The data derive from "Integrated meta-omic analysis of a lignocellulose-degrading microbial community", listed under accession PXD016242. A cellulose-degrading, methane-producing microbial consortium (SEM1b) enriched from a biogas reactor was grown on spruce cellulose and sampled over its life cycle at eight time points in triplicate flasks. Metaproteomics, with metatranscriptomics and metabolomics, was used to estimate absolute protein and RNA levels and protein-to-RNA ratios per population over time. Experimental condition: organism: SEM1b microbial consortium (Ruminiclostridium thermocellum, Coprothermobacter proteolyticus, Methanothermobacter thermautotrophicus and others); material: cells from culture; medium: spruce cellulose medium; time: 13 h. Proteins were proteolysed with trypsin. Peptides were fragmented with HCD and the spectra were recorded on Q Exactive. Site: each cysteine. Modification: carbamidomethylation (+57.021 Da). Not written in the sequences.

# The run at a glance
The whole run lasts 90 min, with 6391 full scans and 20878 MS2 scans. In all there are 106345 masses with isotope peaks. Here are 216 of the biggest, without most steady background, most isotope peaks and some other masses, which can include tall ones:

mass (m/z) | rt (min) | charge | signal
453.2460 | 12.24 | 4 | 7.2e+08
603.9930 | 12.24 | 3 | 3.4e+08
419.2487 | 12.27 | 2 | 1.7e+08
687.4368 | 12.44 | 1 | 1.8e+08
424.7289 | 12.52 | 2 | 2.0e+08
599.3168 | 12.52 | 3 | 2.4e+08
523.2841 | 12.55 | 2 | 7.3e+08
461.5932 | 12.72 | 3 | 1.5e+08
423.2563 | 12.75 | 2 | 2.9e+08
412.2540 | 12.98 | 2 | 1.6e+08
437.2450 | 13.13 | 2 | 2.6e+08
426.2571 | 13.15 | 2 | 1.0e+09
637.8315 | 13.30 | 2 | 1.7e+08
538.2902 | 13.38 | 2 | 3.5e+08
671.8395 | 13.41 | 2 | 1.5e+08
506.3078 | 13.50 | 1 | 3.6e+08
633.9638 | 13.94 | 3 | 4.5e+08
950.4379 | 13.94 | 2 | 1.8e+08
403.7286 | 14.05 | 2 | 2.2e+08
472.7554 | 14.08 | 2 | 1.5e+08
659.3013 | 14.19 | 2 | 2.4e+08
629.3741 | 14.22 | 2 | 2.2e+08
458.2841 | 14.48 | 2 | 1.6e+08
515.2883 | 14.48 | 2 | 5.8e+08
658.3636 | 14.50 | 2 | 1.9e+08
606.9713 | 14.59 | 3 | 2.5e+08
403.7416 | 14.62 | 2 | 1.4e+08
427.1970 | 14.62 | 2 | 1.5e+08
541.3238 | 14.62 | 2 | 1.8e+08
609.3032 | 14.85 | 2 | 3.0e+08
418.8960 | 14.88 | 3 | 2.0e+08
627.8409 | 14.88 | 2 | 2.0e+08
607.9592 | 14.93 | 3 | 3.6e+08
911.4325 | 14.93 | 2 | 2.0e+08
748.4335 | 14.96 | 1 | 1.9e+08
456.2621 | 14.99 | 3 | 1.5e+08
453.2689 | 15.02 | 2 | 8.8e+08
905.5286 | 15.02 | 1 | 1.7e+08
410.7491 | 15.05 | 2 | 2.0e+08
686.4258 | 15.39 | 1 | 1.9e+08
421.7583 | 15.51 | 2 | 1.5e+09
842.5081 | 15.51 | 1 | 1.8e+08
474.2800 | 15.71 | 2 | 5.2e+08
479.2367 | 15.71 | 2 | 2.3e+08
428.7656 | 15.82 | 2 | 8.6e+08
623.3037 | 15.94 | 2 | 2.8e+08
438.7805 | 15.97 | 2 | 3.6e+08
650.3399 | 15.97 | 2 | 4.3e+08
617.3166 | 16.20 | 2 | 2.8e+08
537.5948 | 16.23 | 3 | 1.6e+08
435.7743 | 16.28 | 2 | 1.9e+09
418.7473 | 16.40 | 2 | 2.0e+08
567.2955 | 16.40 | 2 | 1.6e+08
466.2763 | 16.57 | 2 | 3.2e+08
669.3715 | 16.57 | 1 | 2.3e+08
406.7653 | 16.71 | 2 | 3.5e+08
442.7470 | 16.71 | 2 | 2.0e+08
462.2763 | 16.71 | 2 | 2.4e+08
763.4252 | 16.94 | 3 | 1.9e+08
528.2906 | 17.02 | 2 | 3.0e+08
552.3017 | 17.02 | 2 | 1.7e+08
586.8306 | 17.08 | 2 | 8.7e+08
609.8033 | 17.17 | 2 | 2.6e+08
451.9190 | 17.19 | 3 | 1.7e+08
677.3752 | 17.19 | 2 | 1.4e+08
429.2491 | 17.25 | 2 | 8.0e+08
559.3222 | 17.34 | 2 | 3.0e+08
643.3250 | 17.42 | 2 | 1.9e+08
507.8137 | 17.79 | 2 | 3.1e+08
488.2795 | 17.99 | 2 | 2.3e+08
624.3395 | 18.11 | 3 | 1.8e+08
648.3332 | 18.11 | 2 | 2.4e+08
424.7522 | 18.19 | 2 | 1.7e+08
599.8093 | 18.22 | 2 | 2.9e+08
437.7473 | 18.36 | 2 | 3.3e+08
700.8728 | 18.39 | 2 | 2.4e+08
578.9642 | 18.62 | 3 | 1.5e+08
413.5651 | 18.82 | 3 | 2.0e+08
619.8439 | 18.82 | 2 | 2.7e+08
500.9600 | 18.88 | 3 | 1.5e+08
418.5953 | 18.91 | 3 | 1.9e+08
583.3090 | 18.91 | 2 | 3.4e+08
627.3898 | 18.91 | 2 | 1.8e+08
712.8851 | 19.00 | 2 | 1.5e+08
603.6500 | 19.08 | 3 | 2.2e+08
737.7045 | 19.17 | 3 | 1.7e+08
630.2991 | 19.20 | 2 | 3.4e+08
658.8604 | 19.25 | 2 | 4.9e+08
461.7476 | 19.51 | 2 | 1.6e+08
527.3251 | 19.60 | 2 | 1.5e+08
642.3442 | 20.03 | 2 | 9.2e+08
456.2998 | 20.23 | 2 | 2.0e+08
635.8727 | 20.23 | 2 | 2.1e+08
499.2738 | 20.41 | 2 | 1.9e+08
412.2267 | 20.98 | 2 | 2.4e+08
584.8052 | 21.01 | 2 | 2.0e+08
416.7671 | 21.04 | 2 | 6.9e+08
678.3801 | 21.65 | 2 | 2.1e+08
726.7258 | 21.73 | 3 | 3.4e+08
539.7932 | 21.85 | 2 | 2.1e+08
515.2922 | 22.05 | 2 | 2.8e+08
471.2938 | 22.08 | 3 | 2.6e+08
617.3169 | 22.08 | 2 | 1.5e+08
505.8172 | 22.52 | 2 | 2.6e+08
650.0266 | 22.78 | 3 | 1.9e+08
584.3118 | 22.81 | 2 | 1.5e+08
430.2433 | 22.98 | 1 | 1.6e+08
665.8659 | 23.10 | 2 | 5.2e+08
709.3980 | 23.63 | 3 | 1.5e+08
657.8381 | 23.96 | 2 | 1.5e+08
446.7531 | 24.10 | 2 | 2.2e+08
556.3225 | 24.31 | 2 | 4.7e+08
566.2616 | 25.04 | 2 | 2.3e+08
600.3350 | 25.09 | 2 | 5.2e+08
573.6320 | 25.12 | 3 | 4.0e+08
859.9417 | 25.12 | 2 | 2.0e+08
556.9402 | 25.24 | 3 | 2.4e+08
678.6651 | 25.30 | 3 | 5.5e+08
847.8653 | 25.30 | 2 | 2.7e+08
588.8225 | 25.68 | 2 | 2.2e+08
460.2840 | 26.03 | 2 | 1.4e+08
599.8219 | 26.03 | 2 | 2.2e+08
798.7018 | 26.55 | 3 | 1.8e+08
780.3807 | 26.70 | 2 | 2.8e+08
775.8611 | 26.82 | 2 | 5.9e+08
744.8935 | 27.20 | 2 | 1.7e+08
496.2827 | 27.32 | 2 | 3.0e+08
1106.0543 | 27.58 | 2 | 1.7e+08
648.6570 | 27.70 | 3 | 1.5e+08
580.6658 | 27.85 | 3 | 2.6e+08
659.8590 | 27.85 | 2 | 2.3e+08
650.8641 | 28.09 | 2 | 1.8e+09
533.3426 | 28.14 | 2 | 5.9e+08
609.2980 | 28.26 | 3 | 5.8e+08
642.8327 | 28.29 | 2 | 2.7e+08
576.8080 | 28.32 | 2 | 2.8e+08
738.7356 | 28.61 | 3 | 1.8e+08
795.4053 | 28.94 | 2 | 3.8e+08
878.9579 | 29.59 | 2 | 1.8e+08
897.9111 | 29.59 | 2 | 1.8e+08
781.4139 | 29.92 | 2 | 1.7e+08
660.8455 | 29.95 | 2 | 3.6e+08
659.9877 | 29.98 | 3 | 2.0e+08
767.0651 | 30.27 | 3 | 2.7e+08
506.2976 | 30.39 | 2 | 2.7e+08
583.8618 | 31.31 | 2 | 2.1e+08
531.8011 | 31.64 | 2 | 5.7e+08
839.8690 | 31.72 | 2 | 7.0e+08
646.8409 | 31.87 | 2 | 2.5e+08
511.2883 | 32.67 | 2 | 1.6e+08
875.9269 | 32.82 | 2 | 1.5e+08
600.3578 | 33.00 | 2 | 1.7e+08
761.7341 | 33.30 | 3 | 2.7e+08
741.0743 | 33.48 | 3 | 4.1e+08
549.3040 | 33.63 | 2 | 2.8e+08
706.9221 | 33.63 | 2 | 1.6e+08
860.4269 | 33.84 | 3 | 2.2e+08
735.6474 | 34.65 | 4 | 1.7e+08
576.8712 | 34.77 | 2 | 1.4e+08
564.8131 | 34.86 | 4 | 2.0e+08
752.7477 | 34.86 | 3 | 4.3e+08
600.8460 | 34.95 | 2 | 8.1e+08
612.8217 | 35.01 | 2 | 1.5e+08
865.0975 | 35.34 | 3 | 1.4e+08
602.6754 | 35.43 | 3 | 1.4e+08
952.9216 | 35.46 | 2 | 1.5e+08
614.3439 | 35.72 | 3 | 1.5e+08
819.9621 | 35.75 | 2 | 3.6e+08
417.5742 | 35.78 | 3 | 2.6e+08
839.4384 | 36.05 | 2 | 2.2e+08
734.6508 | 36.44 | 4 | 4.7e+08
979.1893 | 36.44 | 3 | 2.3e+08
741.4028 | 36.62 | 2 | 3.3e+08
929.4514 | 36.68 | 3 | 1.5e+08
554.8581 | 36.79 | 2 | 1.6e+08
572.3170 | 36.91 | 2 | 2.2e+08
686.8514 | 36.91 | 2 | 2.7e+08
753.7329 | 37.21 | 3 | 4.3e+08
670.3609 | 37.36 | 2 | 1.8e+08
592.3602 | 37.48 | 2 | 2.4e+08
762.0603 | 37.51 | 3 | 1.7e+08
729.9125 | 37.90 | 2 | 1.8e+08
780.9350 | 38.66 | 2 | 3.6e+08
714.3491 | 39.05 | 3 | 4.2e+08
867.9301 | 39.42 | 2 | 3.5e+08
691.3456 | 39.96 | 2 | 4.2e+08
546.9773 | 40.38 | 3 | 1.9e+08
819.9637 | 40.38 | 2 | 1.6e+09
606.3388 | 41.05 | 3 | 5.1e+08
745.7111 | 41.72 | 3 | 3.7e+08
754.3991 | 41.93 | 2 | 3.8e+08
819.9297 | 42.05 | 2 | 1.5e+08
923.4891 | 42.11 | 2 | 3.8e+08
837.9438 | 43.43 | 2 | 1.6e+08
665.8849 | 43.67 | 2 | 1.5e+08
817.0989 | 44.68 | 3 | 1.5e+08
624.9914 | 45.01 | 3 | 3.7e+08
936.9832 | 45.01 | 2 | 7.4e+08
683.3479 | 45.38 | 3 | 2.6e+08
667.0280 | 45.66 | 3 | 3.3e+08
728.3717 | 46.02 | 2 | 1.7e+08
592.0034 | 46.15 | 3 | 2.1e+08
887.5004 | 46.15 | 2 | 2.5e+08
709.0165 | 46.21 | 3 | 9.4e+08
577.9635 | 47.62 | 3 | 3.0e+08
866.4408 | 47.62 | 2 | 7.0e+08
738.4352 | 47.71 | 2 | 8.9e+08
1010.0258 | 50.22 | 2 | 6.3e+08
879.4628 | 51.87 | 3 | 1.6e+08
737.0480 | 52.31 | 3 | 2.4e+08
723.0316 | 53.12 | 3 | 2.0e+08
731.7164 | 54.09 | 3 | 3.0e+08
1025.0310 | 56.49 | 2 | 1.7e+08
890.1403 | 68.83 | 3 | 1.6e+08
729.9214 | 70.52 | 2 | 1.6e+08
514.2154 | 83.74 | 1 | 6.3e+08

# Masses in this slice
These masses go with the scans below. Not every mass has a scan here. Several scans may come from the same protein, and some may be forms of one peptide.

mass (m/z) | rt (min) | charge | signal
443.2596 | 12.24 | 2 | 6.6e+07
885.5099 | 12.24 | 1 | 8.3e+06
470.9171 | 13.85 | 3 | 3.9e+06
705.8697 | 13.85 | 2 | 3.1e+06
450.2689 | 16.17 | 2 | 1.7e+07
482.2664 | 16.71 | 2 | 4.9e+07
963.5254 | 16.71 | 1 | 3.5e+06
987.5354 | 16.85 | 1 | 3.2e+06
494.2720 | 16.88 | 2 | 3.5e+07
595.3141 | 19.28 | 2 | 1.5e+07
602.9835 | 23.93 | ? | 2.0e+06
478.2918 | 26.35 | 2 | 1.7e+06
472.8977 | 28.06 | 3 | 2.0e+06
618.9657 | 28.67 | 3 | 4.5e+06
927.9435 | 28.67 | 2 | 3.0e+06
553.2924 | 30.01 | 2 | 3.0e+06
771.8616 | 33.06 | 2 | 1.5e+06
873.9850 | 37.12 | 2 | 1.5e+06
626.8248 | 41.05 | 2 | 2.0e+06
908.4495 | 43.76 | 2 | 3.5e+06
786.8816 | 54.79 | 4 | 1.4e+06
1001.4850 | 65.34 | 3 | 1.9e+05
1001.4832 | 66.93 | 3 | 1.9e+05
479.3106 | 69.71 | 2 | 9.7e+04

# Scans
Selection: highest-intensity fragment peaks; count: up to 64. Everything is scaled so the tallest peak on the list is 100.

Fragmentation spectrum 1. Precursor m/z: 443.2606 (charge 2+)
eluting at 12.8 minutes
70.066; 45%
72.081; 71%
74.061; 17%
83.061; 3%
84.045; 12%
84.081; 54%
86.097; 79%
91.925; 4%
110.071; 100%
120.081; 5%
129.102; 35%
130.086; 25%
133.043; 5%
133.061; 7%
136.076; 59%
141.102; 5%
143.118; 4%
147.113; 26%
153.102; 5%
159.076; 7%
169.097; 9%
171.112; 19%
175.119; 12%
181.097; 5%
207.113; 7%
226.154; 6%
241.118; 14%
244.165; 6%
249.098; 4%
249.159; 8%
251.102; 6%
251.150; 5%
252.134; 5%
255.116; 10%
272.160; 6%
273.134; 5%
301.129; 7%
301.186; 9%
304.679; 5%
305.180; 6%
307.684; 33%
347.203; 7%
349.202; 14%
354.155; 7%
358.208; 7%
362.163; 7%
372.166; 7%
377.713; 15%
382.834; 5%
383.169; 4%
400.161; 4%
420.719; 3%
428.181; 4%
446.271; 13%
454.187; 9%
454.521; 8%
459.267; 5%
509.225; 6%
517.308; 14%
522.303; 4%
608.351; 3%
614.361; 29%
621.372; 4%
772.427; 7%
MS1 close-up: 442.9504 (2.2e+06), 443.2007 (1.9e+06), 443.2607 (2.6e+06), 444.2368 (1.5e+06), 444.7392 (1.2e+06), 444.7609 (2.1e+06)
Call: IGTPAVTAR (very strong, 99%)
From: Serine hydroxymethyltransferase (glyA, A3DEB1, Acetivibrio thermocellus)
Peak identities:
y1: 175.119
y3: 347.203
y4: 446.271
y5: 517.308
y6: 614.361
y6 2+: 307.684
y7 2+: 358.208
y8: 772.427
b2: 171.112
b3: 272.160
y7-H2O 2+: 349.202
y8-H2O 2+: 377.713
b2-H2O: 153.102
a2: 143.118
a3: 244.165
int(PA-CO): 141.102
int(GT): 159.076
int(PA): 169.097
P immonium: 70.066
V immonium: 72.081
T immonium: 74.061
L/I immonium: 86.097

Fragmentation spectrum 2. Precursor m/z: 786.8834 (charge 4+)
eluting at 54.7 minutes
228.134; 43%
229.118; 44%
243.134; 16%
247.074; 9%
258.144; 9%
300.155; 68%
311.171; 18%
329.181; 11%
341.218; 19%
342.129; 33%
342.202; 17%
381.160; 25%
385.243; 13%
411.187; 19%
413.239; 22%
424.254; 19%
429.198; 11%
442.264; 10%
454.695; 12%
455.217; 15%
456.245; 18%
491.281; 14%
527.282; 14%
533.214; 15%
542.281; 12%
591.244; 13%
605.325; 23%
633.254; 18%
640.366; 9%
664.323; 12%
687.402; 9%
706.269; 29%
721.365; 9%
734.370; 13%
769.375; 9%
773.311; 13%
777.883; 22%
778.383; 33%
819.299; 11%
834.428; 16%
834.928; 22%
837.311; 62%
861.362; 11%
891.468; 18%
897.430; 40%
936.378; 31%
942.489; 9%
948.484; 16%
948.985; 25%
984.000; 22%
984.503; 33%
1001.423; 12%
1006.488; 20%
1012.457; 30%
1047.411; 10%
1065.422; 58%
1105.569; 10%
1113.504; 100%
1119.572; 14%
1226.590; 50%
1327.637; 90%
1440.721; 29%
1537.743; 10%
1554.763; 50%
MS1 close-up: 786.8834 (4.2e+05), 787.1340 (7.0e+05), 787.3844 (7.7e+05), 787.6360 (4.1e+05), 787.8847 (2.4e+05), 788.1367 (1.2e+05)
Call: GM(+15.99)KEEDMVEIADLINLTITDYENSKEK (very strong, 99%)
From: Serine hydroxymethyltransferase (glyA, A3DEB1, Acetivibrio thermocellus)
Peak identities:
y4: 491.281
y5: 605.325
y6: 734.370
y7: 897.430
y8: 1012.457
y9: 1113.504
y10: 1226.590
y11: 1327.637
y11 2+: 664.323
y12: 1440.721
y13: 1554.763
y13 2+: 777.883
y14 2+: 834.428
y16 2+: 948.484
y17 2+: 984.000
b5: 591.244
b6: 706.269
b7: 837.311
b8: 936.378
b9: 1065.422
b9 2+: 533.214
y2-H2O: 258.144
y13-NH3: 1537.743
y13-NH3 2+: 769.375
b7-CH4SO: 773.311
b7-H2O: 819.299
b9-CH4SO: 1001.423
b9-H2O: 1047.411
int(IN): 228.134
int(VE): 229.118
int(EI): 243.134
int(DM): 247.074
int(IAD): 300.155
int(NLT-H2O): 311.171
int(NLT): 329.181
int(LIN): 341.218
int(VEI): 342.202
int(VEIA): 413.239
int(EIAD): 429.198
int(INLT): 442.264
int(DLIN): 456.245
y13 2+ isotope: 778.383
y14 2+ isotope: 834.928
y16 2+ isotope: 948.985
y17 2+ isotope: 984.503

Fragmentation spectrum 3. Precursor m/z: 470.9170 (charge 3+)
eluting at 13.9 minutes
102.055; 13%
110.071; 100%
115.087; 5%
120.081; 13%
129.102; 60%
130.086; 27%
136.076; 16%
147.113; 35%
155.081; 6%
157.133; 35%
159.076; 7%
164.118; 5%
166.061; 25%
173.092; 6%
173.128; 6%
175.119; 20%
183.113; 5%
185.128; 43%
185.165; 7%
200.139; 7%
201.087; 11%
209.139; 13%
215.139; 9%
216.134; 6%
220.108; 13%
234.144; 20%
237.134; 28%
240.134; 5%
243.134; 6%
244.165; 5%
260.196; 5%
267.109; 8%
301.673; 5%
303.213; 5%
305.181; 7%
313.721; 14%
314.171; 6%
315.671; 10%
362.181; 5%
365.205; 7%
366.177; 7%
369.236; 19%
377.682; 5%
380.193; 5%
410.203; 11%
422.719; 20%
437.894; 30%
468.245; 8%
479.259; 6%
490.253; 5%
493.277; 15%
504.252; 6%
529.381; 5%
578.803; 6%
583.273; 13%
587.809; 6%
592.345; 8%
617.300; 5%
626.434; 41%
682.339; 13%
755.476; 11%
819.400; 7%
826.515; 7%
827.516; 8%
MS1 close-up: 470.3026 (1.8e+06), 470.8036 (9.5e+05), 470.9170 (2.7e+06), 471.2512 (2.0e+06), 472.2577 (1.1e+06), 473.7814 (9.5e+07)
Call: VHELLHVDYASK (very strong, 99%)
From: Hydrogenase, Fe-only (Cthe_0430, A3DCI9, Acetivibrio thermocellus)
Peak identities:
y1: 147.113
y2: 234.144
y3: 305.181
y4: 468.245
y5: 583.273
y6: 682.339
y7: 819.400
y7 2+: 410.203
y10 2+: 587.809
y11 3+: 437.894
b2: 237.134
b3: 366.177
b4: 479.259
b4 2+: 240.134
b5: 592.345
b6 2+: 365.205
y1-H2O: 129.102
y1-NH3: 130.086
y2-H2O: 216.134
y10-H2O 2+: 578.803
a2: 209.139
int(HEL-H2O): 362.181
int(HEL): 380.193
int(HELL): 493.277
E immonium: 102.055
H immonium: 110.071
Y immonium: 136.076

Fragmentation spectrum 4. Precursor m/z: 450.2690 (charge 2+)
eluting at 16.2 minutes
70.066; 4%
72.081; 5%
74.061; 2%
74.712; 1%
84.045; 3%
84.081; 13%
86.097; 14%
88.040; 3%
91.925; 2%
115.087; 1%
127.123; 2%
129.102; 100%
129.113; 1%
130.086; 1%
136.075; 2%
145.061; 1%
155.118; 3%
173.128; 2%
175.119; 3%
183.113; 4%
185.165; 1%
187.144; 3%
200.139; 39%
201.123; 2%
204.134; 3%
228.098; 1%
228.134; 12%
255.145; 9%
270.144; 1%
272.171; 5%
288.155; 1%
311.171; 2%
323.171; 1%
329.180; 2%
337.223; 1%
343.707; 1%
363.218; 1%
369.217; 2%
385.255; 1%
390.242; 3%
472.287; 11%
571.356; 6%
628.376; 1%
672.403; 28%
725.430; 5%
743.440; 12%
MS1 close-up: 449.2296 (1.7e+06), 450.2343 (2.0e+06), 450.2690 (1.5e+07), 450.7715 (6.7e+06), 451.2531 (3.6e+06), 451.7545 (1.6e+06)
Call: none found

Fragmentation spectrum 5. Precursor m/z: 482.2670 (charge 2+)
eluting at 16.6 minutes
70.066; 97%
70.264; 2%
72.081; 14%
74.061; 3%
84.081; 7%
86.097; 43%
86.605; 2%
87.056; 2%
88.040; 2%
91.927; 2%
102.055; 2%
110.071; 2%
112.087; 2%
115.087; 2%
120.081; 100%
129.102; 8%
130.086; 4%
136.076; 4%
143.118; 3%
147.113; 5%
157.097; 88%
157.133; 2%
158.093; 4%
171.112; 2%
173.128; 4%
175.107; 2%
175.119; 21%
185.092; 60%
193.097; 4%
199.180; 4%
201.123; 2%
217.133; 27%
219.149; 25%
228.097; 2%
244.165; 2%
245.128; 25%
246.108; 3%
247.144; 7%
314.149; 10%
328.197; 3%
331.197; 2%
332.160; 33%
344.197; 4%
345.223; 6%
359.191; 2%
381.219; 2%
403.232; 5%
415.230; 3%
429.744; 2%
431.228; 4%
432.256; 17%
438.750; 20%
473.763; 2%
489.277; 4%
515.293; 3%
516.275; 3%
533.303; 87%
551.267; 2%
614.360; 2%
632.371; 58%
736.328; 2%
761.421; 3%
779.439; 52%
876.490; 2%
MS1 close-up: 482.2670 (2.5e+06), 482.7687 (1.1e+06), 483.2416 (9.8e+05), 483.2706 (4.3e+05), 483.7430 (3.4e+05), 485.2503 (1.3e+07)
Call: SPFVTSGIR (very strong, 99%)
From: Serine hydroxymethyltransferase (glyA, A3DEB1, Acetivibrio thermocellus)
Peak identities:
y1: 175.119
y3: 345.223
y4: 432.256
y5: 533.303
y6: 632.371
y7: 779.439
y8: 876.490
y8 2+: 438.750
b2: 185.092
b3: 332.160
b4: 431.228
y1-NH3: 158.093
y3-NH3: 328.197
y4-NH3: 415.230
y5-H2O: 515.293
y5-NH3: 516.275
y6-H2O: 614.360
y7-H2O 2+: 381.219
y8-H2O 2+: 429.744
b3-H2O: 314.149
a2: 157.097
a4: 403.232
int(GI-CO): 143.118
int(GI): 171.112
int(VT-CO): 173.128
int(VT): 201.123
int(PF-CO): 217.133
int(FV-CO): 219.149
int(TSG-H2O): 228.097
int(PF): 245.128
int(TSG): 246.108
int(FV): 247.144
int(PFV): 344.197
int(TSGI): 359.191
P immonium: 70.066
V immonium: 72.081
T immonium: 74.061
L/I immonium: 86.097
R-NH3 immonium: 112.087
F immonium: 120.081

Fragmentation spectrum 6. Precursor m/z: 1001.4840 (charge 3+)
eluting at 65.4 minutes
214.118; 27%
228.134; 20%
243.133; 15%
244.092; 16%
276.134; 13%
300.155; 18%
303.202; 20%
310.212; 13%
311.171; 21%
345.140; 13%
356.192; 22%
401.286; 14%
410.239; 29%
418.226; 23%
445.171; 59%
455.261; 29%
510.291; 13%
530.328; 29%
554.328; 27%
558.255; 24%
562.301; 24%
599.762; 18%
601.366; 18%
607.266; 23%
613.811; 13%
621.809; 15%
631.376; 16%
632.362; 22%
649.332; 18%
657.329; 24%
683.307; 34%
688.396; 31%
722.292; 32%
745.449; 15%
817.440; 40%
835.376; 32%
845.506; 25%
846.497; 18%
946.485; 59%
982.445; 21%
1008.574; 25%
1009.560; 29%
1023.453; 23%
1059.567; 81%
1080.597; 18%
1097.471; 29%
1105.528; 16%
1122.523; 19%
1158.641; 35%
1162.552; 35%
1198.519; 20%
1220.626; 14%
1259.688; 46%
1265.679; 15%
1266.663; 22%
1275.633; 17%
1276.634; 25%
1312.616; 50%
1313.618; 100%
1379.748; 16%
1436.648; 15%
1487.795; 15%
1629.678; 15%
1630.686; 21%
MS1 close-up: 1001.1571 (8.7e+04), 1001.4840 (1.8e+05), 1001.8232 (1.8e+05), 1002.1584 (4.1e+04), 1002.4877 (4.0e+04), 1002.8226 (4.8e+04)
Call: RMGFDDIFDTSTGADLTVLEESAELLR with an M+1 precursor (very strong, 99%)
From: Hydrogenase, Fe-only (Cthe_0430, A3DCI9, Acetivibrio thermocellus)
Peak identities:
y3: 401.286
y4: 530.328
y5: 601.366
y6: 688.396
y7: 817.440
y8: 946.485
y9: 1059.567
y10: 1158.641
y11: 1259.688
y13: 1487.795
b5: 607.266
b6: 722.292
b7: 835.376
b8: 982.445
b9: 1097.471
b10: 1198.519
b10 2+: 599.762
b15: 1629.678
int(GAD): 244.092
int(ADL): 300.155
int(TGAD): 345.140
b15 isotope: 1630.686

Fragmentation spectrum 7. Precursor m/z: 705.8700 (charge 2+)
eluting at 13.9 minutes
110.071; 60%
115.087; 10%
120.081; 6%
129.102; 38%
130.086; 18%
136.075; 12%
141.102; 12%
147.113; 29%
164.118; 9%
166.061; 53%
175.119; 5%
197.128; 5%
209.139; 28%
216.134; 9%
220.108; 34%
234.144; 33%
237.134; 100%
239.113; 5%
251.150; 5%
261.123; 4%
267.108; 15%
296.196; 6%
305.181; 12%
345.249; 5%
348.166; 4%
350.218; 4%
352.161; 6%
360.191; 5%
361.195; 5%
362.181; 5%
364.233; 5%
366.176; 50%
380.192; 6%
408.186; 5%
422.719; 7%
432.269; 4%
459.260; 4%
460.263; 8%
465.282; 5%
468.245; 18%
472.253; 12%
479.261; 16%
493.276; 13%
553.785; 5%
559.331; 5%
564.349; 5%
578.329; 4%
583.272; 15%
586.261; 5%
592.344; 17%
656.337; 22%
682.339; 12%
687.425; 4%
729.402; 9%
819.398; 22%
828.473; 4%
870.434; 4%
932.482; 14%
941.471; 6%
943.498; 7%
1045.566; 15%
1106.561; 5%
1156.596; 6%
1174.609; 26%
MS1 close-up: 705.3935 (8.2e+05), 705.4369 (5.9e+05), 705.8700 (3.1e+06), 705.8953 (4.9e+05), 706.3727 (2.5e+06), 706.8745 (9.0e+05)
Same neutral mass as scan 3, in a different charge state and at about the same time. Recurring here: scan 3's b5, y1, y2, y3, y4, y5, y6 and y7.
Call: VHELLHVDYASK (very strong, 99%)
From: Hydrogenase, Fe-only (Cthe_0430, A3DCI9, Acetivibrio thermocellus)
Peak identities:
y1: 147.113
y2: 234.144
y3: 305.181
y4: 468.245
y5: 583.272
y6: 682.339
y7: 819.398
y8: 932.482
y9: 1045.566
y10: 1174.609
y11 2+: 656.337
b2: 237.134
b3: 366.176
b4: 479.261
b5: 592.344
b6: 729.402
b7: 828.473
b8: 943.498
b8 2+: 472.253
b9: 1106.561
b9 2+: 553.785
y1-H2O: 129.102
y1-NH3: 130.086
y2-H2O: 216.134
y10-H2O: 1156.596
b3-H2O: 348.166
a2: 209.139
a5: 564.349
int(HE-CO): 239.113
int(LH): 251.150
int(HE): 267.108
int(LHV): 350.218
int(HVD): 352.161
int(HEL-H2O): 362.181
int(LLH): 364.233
int(HEL): 380.192
int(HELL): 493.276
H immonium: 110.071
Y immonium: 136.075

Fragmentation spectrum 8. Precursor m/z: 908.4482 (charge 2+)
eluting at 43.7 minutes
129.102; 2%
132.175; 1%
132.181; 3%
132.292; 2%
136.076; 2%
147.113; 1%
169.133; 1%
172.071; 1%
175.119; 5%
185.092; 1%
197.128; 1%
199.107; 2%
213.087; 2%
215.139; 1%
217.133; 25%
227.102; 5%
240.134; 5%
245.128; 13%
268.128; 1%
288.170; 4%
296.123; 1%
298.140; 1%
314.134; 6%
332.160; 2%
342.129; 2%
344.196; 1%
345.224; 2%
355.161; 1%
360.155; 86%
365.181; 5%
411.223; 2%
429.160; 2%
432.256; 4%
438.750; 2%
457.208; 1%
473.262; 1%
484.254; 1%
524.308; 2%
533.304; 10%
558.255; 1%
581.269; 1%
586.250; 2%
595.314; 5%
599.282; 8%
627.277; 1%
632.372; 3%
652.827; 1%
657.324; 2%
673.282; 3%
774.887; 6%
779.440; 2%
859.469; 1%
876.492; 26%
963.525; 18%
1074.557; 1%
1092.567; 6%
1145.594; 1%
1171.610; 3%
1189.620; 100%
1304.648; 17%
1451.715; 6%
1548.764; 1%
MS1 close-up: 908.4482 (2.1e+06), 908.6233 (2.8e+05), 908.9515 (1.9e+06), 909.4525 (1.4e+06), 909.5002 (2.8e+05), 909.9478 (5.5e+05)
Relative to scan 5, the neutral mass is about 852.36 Da heavier. Shared peaks include scan 5's y1, y3, y4, y5, y6, y7, y8 and y8 2+.
Call: N(-17.03)GIPFDPESPFVTSGIR (weak, 55%) / something unlisted (weak, 45%)
From: Serine hydroxymethyltransferase (glyA, A3DEB1, Acetivibrio thermocellus), if the peptide is right
Peak identities:
y1: 175.119
y3: 345.224
y4: 432.256
y5: 533.304
y6: 632.372
y7: 779.440
y8: 876.492
y8 2+: 438.750
y9: 963.525
y10: 1092.567
y11: 1189.620
y11 2+: 595.314
y12: 1304.648
y12 2+: 652.827
y13: 1451.715
y14: 1548.764
y14 2+: 774.887
b3: 268.128
b4: 365.181
b6: 627.277
y8-NH3: 859.469
y9-H2O 2+: 473.262
y10-H2O: 1074.557
y11-H2O: 1171.610
a3: 240.134
a6: 599.282
int(SP): 185.092
int(PE-CO): 199.107
int(DP): 213.087
int(PF-CO): 217.133
int(PE): 227.102
int(PF): 245.128
int(PES-H2O): 296.123
int(PES): 314.134
int(SPF): 332.160
int(DPE): 342.129
int(PFV): 344.196
int(PFD): 360.155
int(DPES): 429.160
int(PFDP): 457.208
int(PESPF): 558.255
int(PFDPE): 586.250
int(PESPFV): 657.324
int(PFDPES): 673.282

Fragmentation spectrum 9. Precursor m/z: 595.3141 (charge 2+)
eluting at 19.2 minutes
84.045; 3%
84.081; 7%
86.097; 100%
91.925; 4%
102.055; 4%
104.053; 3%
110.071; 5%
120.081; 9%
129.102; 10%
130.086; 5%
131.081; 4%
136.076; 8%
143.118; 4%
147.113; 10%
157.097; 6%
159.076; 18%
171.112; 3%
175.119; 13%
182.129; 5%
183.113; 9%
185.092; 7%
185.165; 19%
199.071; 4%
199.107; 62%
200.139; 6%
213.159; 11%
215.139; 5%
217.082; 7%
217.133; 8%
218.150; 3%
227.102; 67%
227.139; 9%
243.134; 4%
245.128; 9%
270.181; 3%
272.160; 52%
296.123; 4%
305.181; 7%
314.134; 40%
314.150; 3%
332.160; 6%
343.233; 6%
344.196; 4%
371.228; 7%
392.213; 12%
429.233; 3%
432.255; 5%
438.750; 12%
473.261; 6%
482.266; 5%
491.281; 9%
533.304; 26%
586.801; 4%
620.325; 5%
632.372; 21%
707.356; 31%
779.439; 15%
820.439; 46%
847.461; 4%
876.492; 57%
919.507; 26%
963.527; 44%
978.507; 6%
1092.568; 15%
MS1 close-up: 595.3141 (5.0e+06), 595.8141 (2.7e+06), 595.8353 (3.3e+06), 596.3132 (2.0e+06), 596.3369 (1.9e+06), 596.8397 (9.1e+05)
Compared with scan 5, the neutral mass is about 226.09 Da heavier. Recurring here: that scan's y1, y4, y5, y6, y7, y8 and y8 2+.
Call: PESPFVTSGIR (very strong, 99%)
From: Serine hydroxymethyltransferase (glyA, A3DEB1, Acetivibrio thermocellus)
Peak identities:
y1: 175.119
y4: 432.255
y5: 533.304
y6: 632.372
y7: 779.439
y8: 876.492
y8 2+: 438.750
y9: 963.527
y9 2+: 482.266
y10: 1092.568
b2: 227.102
b3: 314.134
y9-H2O 2+: 473.261
b3-H2O: 296.123
a2: 199.107
precursor-NH3 2+: 586.801
int(GI-CO): 143.118
int(SP-CO): 157.097
int(GI): 171.112
int(SP): 185.092
int(ES-H2O): 199.071
int(ES): 217.082
int(PF-CO): 217.133
int(PF): 245.128
int(SPF-H2O): 314.150
int(SPF): 332.160
int(PFV): 344.196
E-H2O immonium: 84.045
L/I immonium: 86.097
E immonium: 102.055
F immonium: 120.081

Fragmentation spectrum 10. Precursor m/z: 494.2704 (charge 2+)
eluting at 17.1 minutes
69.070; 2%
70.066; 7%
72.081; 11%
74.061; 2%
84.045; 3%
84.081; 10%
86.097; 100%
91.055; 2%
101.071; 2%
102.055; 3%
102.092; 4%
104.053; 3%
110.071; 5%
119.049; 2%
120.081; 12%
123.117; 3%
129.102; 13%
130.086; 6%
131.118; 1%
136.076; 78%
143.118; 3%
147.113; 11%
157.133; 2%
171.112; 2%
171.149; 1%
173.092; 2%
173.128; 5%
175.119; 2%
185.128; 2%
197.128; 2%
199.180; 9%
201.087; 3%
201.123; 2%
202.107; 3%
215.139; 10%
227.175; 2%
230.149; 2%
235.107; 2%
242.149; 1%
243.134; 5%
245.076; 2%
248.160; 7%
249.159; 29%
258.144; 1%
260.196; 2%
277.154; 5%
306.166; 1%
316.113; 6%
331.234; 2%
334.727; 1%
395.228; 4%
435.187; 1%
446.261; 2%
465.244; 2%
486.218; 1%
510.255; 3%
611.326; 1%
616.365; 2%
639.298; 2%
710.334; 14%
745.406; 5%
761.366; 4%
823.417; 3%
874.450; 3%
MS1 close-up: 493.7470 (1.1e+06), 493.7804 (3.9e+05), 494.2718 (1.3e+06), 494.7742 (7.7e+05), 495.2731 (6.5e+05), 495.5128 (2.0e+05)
Call: IEEGIDALK (very strong, 99%)
From: Carboxyl transferase (Cthe_0699, A3DDA5, Acetivibrio thermocellus)
Peak identities:
y1: 147.113
y2: 260.196
y3: 331.234
y4: 446.261
y6: 616.365
y7: 745.406
y8: 874.450
b2: 243.134
y1-H2O: 129.102
y1-NH3: 130.086
b6-H2O: 639.298
b7-H2O: 710.334
b8-H2O: 823.417
a2: 215.139
int(EEG): 316.113
E-H2O immonium: 84.045
K-NH3 immonium: 84.081
L/I immonium: 86.097
E immonium: 102.055

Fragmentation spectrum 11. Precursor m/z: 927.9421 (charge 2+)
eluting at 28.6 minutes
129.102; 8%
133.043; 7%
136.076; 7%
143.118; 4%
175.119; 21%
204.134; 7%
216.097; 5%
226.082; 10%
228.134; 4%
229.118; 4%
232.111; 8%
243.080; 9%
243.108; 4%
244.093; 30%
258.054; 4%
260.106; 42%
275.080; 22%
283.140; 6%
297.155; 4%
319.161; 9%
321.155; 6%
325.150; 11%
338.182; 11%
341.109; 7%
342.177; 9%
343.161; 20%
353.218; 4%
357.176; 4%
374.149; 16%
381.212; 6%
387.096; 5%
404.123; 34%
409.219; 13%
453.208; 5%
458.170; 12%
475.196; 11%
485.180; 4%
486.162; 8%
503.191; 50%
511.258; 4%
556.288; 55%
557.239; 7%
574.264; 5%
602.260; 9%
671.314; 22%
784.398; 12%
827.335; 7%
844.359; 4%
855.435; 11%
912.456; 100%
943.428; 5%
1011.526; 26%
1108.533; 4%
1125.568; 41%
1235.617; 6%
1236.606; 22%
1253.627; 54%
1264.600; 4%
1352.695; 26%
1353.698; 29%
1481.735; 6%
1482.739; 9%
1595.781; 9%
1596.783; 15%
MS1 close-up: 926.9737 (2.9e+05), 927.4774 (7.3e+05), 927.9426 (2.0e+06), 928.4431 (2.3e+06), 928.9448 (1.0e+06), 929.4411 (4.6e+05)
Call: VCNEVQNVGAIDFAYR (very strong, 99%)
From: Hydrogenase, Fe-only (Cthe_0430, A3DCI9, Acetivibrio thermocellus)
Peak identities:
y1: 175.119
y2: 338.182
y3: 409.219
y4: 556.288
y5: 671.314
y6: 784.398
y7: 855.435
y8: 912.456
y9: 1011.526
y10: 1125.568
y11: 1253.627
y12: 1352.695
y13: 1481.735
y14: 1595.781
b2: 260.106
b3: 374.149
b4: 503.191
b5: 602.260
b7: 844.359
b8: 943.428
y2-NH3: 321.155
y10-NH3: 1108.533
y11-H2O: 1235.617
y11-NH3: 1236.606
b4-H2O: 485.180
b4-NH3: 486.162
b7-NH3: 827.335
a2: 232.111
a4: 475.196
a5: 574.264
int(NE-CO): 216.097
int(NE-H2O): 226.082
int(VQ): 228.134
int(EV): 229.118
int(QN): 243.108
int(NE): 244.093
int(CN): 275.080
int(NEV-H2O): 325.150
int(VQN): 342.177
int(NEV): 343.161
int(EVQ): 357.176
int(CNE): 404.123
C(cam) immonium: 133.043
Y immonium: 136.076
y12 isotope: 1353.698
y13 isotope: 1482.739
y14 isotope: 1596.783

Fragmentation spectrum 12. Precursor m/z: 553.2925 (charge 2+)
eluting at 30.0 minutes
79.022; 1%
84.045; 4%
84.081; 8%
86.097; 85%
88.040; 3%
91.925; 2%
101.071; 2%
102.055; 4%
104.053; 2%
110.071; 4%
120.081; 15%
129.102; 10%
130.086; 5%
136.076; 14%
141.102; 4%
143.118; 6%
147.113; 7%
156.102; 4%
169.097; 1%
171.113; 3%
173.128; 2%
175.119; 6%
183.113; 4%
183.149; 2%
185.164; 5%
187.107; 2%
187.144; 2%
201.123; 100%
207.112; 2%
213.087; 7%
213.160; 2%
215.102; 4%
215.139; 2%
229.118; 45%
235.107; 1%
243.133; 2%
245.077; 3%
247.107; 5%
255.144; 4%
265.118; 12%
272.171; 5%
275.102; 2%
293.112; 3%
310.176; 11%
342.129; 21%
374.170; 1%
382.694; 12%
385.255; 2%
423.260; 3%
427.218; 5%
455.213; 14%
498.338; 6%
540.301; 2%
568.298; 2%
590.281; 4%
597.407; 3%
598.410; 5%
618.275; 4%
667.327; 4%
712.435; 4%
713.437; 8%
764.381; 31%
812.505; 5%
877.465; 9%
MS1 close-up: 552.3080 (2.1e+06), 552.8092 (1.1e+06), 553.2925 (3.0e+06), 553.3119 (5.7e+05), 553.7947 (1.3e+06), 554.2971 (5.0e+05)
Call: DILPDEIYK (strong, 85%) / something unlisted (very weak, 15%)
From: Histidine--tRNA ligase (hisS, L7VQ43, Thermoclostridium stercorarium)
Peak identities:
y1: 147.113
y2: 310.176
y3: 423.260
y5: 667.327
y6: 764.381
y6 2+: 382.694
y7: 877.465
b2: 229.118
y1-H2O: 129.102
y1-NH3: 130.086
a1: 88.040
a2: 201.123
int(PD): 213.087
int(EI-CO): 215.139
int(EI): 243.133
int(DE): 245.077
int(PDE): 342.129
int(LPDE): 455.213
int(PDEIY): 618.275
E-H2O immonium: 84.045
K-NH3 immonium: 84.081
L/I immonium: 86.097
E immonium: 102.055
Y immonium: 136.076

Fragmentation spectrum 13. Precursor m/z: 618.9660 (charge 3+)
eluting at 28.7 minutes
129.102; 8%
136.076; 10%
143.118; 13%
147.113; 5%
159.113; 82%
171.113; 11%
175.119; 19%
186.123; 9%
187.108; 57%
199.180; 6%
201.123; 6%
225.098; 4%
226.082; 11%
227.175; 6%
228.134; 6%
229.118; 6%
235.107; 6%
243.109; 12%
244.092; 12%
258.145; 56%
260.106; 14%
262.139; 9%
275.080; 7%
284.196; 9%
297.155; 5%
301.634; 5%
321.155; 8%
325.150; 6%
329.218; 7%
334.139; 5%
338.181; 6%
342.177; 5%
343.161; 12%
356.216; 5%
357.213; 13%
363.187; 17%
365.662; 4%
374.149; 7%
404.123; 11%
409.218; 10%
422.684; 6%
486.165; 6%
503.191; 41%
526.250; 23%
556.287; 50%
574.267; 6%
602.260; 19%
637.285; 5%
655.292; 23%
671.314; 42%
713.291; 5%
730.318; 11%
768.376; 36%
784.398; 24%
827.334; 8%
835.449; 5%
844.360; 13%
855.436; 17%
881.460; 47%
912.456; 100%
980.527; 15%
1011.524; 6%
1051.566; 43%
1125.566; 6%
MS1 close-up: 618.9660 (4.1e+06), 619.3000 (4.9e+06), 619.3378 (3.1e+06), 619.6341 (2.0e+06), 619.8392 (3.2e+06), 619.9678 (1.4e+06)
Same neutral mass as scan 11, in a different charge state and at about the same time. Shared peaks include that scan's y3, y4, y5, y6, y7, y8, y9 and y10.
Call: VCNEVQNVGAIDFAYR (very strong, 99%)
From: Hydrogenase, Fe-only (Cthe_0430, A3DCI9, Acetivibrio thermocellus)
Peak identities:
y1: 175.119
y2: 338.181
y3: 409.218
y4: 556.287
y5: 671.314
y6: 784.398
y7: 855.436
y8: 912.456
y9: 1011.524
y10: 1125.566
b2: 260.106
b3: 374.149
b4: 503.191
b5: 602.260
b6: 730.318
b7: 844.360
y2-NH3: 321.155
b4-NH3: 486.165
b6-NH3: 713.291
b7-NH3: 827.334
a5: 574.267
int(VGA): 228.134
int(NEV-H2O): 325.150
int(DFA): 334.139
int(VQN): 342.177
int(NEV): 343.161
int(CNE): 404.123
Y immonium: 136.076

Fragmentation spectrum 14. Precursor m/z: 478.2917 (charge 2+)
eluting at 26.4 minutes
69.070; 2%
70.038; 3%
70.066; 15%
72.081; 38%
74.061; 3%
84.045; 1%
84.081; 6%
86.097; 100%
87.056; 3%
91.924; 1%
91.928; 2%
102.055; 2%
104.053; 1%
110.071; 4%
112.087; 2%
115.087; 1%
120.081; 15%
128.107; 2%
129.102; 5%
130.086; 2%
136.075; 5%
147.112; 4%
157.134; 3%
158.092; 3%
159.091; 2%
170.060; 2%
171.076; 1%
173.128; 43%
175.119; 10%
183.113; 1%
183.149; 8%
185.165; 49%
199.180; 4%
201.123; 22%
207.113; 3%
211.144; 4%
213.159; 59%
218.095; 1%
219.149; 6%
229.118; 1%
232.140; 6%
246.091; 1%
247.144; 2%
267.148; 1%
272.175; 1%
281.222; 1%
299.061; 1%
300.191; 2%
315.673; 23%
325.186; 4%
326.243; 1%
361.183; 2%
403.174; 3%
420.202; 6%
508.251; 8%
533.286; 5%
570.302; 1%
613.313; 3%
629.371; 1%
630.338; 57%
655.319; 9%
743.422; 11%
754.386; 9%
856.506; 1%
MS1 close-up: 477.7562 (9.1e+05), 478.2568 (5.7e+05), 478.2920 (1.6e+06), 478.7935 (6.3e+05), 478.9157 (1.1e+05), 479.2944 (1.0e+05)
Call: VLIPINMR (weak, 45%) / VLIPLNMR (weak, 45%)
These differ only by I and L, which have the same mass.
From: 3'-phosphate/5'-hydroxy nucleic acid ligase (Cthe_0250, A3DC10, Acetivibrio thermocellus)
Peak identities, taking the likeliest candidate:
y1: 175.119
y3: 420.202
y4: 533.286
y4 2+: 267.148
y5: 630.338
y5 2+: 315.673
y6: 743.422
y7: 856.506
b2: 213.159
b3: 326.243
y1-NH3: 158.092
y3-NH3: 403.174
y5-NH3: 613.313
a2: 185.165
int(IP-CO): 183.149
int(IP): 211.144
int(NM-CO): 218.095
int(NM): 246.091
int(PIN): 325.186
P immonium: 70.066
V immonium: 72.081
L/I immonium: 86.097
N immonium: 87.056
M immonium: 104.053
R-NH3 immonium: 112.087

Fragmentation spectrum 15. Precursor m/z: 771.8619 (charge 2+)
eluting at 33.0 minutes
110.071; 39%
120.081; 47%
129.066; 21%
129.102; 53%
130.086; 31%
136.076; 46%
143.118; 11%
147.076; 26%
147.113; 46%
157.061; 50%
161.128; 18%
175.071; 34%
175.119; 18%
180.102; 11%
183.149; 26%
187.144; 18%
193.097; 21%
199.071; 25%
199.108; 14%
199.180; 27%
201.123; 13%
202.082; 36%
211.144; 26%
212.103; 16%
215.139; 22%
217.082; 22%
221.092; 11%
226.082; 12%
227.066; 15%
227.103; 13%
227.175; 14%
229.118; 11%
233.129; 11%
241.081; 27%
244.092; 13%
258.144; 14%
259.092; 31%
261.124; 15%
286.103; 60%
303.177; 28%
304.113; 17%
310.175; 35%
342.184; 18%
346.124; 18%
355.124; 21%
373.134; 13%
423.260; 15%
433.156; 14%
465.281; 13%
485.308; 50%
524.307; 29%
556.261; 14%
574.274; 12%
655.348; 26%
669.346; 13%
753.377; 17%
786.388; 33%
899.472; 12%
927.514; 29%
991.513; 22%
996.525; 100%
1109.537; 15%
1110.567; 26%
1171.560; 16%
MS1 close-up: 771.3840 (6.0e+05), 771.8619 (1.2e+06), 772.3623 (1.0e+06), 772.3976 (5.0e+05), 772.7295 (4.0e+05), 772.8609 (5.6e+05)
Call: SSEENPLMMTLYK (very strong, 99%)
From: Hydrogenase, Fe-only (Cthe_0430, A3DCI9, Acetivibrio thermocellus)
Peak identities:
y1: 147.113
y2: 310.175
y3: 423.260
y4: 524.307
y5: 655.348
y6: 786.388
y7: 899.472
y8: 996.525
y9: 1110.567
b2: 175.071
b3: 304.113
b4: 433.156
y1-H2O: 129.102
y1-NH3: 130.086
b2-H2O: 157.061
b3-H2O: 286.103
a2: 147.076
int(PLM): 342.184
int(SEE): 346.124
int(EEN-H2O): 355.124
int(EEN): 373.134
int(PLMMT): 574.274
Y immonium: 136.076

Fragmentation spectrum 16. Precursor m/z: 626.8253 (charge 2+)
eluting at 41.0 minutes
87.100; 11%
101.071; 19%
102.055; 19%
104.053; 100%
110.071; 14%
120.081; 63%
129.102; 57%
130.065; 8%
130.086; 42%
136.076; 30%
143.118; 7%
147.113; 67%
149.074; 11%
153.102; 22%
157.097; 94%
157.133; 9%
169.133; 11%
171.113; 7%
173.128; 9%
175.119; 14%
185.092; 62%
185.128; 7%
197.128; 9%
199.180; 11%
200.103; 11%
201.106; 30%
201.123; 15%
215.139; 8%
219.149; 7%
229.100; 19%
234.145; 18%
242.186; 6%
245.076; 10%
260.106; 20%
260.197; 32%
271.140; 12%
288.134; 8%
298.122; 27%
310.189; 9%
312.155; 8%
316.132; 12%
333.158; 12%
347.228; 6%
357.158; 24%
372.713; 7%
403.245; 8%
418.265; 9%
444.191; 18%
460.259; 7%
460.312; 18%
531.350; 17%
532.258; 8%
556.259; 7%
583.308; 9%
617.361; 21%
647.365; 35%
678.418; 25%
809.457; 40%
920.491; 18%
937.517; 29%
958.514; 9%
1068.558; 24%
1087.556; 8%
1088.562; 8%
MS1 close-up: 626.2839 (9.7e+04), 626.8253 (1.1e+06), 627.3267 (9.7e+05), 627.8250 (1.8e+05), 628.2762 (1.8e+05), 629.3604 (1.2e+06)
Call: SPMQMFASIIK (very strong, 99%)
From: Hydrogenase, Fe-only (Cthe_0430, A3DCI9, Acetivibrio thermocellus)
Peak identities:
y1: 147.113
y2: 260.197
y4: 460.312
y5: 531.350
y6: 678.418
y7: 809.457
y8: 937.517
y9: 1068.558
y10 2+: 583.308
b2: 185.092
b3: 316.132
b4: 444.191
y1-H2O: 129.102
y1-NH3: 130.086
y2-H2O: 242.186
y8-NH3: 920.491
y8-H2O 2+: 460.259
b3-H2O: 298.122
a2: 157.097
a3: 288.134
int(SI-CO): 173.128
int(PM-CO): 201.106
int(SI): 201.123
int(PM): 229.100
int(MQ): 260.106
int(PMQ): 357.158
Q immonium: 101.071
M immonium: 104.053
F immonium: 120.081

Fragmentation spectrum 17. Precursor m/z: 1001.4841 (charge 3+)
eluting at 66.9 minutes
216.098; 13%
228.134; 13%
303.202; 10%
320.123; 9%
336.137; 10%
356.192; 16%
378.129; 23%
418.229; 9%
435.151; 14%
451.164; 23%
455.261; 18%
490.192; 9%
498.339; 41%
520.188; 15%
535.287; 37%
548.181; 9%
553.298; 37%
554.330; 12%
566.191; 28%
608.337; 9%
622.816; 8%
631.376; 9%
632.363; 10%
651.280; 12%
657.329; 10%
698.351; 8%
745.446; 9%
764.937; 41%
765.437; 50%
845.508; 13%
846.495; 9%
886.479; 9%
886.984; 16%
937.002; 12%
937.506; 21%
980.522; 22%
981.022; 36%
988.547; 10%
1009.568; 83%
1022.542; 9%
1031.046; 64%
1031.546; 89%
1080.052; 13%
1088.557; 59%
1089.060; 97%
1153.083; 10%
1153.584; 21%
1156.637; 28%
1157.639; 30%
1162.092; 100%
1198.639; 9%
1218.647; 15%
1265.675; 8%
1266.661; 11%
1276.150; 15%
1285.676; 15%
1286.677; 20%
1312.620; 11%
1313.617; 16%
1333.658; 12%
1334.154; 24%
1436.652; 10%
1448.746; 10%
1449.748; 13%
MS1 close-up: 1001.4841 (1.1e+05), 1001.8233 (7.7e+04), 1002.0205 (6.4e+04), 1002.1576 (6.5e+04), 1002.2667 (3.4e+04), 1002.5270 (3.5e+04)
Call: MGFDDIFDTSTGADLTVLEESAELLRR with an M+1 precursor (strong, 90%)
From: Hydrogenase, Fe-only (Cthe_0430, A3DCI9, Acetivibrio thermocellus)
Peak identities:
y10 2+: 608.337
y13 2+: 764.937
y16 2+: 886.479
y17 2+: 937.002
y18 2+: 980.522
y19 2+: 1031.046
y20 2+: 1088.557
y21 2+: 1162.092
y23 2+: 1276.150
y24 2+: 1333.658
b3: 336.137
b4: 451.164
b5: 566.191
y10-NH3: 1198.639
y20-NH3 2+: 1080.052
y21-H2O 2+: 1153.083
y21-NH3 2+: 1153.584
b5-H2O: 548.181
int(GFD): 320.123
int(FDD): 378.129
int(GFDD): 435.151
y13 2+ isotope: 765.437
y16 2+ isotope: 886.984
y17 2+ isotope: 937.506
y18 2+ isotope: 981.022
y19 2+ isotope: 1031.546
y20 2+ isotope: 1089.060
y24 2+ isotope: 1334.154

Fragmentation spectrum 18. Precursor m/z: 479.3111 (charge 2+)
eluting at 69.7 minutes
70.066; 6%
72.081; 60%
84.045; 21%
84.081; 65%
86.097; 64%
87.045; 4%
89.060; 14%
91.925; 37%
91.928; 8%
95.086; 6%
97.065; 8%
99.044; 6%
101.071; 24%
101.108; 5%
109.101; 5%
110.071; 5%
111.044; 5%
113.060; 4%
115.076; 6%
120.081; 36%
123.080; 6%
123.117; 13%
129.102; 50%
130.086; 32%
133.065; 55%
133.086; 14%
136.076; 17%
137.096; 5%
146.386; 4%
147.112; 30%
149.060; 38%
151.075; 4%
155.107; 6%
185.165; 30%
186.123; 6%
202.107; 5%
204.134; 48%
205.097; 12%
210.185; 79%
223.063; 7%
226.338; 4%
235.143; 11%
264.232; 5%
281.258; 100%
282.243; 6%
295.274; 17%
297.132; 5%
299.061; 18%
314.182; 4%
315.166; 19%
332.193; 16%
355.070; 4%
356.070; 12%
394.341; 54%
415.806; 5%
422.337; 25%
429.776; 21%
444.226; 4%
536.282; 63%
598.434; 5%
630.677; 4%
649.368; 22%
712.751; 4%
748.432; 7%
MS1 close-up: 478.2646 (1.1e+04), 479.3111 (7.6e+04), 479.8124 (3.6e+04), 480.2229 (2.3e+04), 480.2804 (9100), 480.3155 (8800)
Call: none found

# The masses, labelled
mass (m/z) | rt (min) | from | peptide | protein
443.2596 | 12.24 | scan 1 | IGTPAVTAR | glyA
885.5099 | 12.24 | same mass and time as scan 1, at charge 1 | IGTPAVTAR | glyA
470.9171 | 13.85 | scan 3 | VHELLHVDYASK | Hydrogenase, Fe-only (A3DCI9)
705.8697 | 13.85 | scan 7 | VHELLHVDYASK | Hydrogenase, Fe-only (A3DCI9)
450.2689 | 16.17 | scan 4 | unlabelled | -
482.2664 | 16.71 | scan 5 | SPFVTSGIR | glyA
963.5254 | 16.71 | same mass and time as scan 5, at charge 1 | SPFVTSGIR | glyA
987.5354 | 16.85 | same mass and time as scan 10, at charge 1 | IEEGIDALK | Carboxyl transferase (A3DDA5)
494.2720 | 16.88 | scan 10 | IEEGIDALK | Carboxyl transferase (A3DDA5)
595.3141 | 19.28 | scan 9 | PESPFVTSGIR | glyA
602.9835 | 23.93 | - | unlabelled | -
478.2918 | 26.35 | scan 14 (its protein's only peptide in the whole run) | VLIPINMR (I or L uncertain) | 3'-phosphate/5'-hydroxy nucleic acid ligase (A3DC10) (rests on one peptide)
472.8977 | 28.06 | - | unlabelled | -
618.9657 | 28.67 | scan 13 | VCNEVQNVGAIDFAYR | Hydrogenase, Fe-only (A3DCI9)
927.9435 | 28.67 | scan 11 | VCNEVQNVGAIDFAYR | Hydrogenase, Fe-only (A3DCI9)
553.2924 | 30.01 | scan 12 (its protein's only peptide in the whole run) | DILPDEIYK | hisS (rests on one peptide)
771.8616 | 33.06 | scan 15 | SSEENPLMMTLYK | Hydrogenase, Fe-only (A3DCI9)
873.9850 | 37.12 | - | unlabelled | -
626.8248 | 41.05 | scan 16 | SPMQMFASIIK | Hydrogenase, Fe-only (A3DCI9)
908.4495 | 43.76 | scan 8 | N(-17.03)GIPFDPESPFVTSGIR (uncertain) | glyA, if the peptide is right
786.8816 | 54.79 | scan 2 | GM(+15.99)KEEDMVEIADLINLTITDYENSKEK | glyA
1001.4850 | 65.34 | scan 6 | RMGFDDIFDTSTGADLTVLEESAELLR with an M+1 precursor | Hydrogenase, Fe-only (A3DCI9)
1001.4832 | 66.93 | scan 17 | MGFDDIFDTSTGADLTVLEESAELLRR with an M+1 precursor | Hydrogenase, Fe-only (A3DCI9)
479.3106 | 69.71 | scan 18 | unlabelled | -

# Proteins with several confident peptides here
- Scans 1, 2, 5 and 9: 4 peptides of Serine hydroxymethyltransferase (glyA, A3DEB1, Acetivibrio thermocellus). These scans cover residues 350-396 of its 412 residues. Scan 8 may belong here too.
- Scans 3, 6, 7, 11, 13, 15, 16 and 17: 6 peptides of Hydrogenase, Fe-only (Cthe_0430, A3DCI9, Acetivibrio thermocellus). These scans cover residues 157-172, 260-287, 325-335, 532-544 and 551-562 of its 566 residues.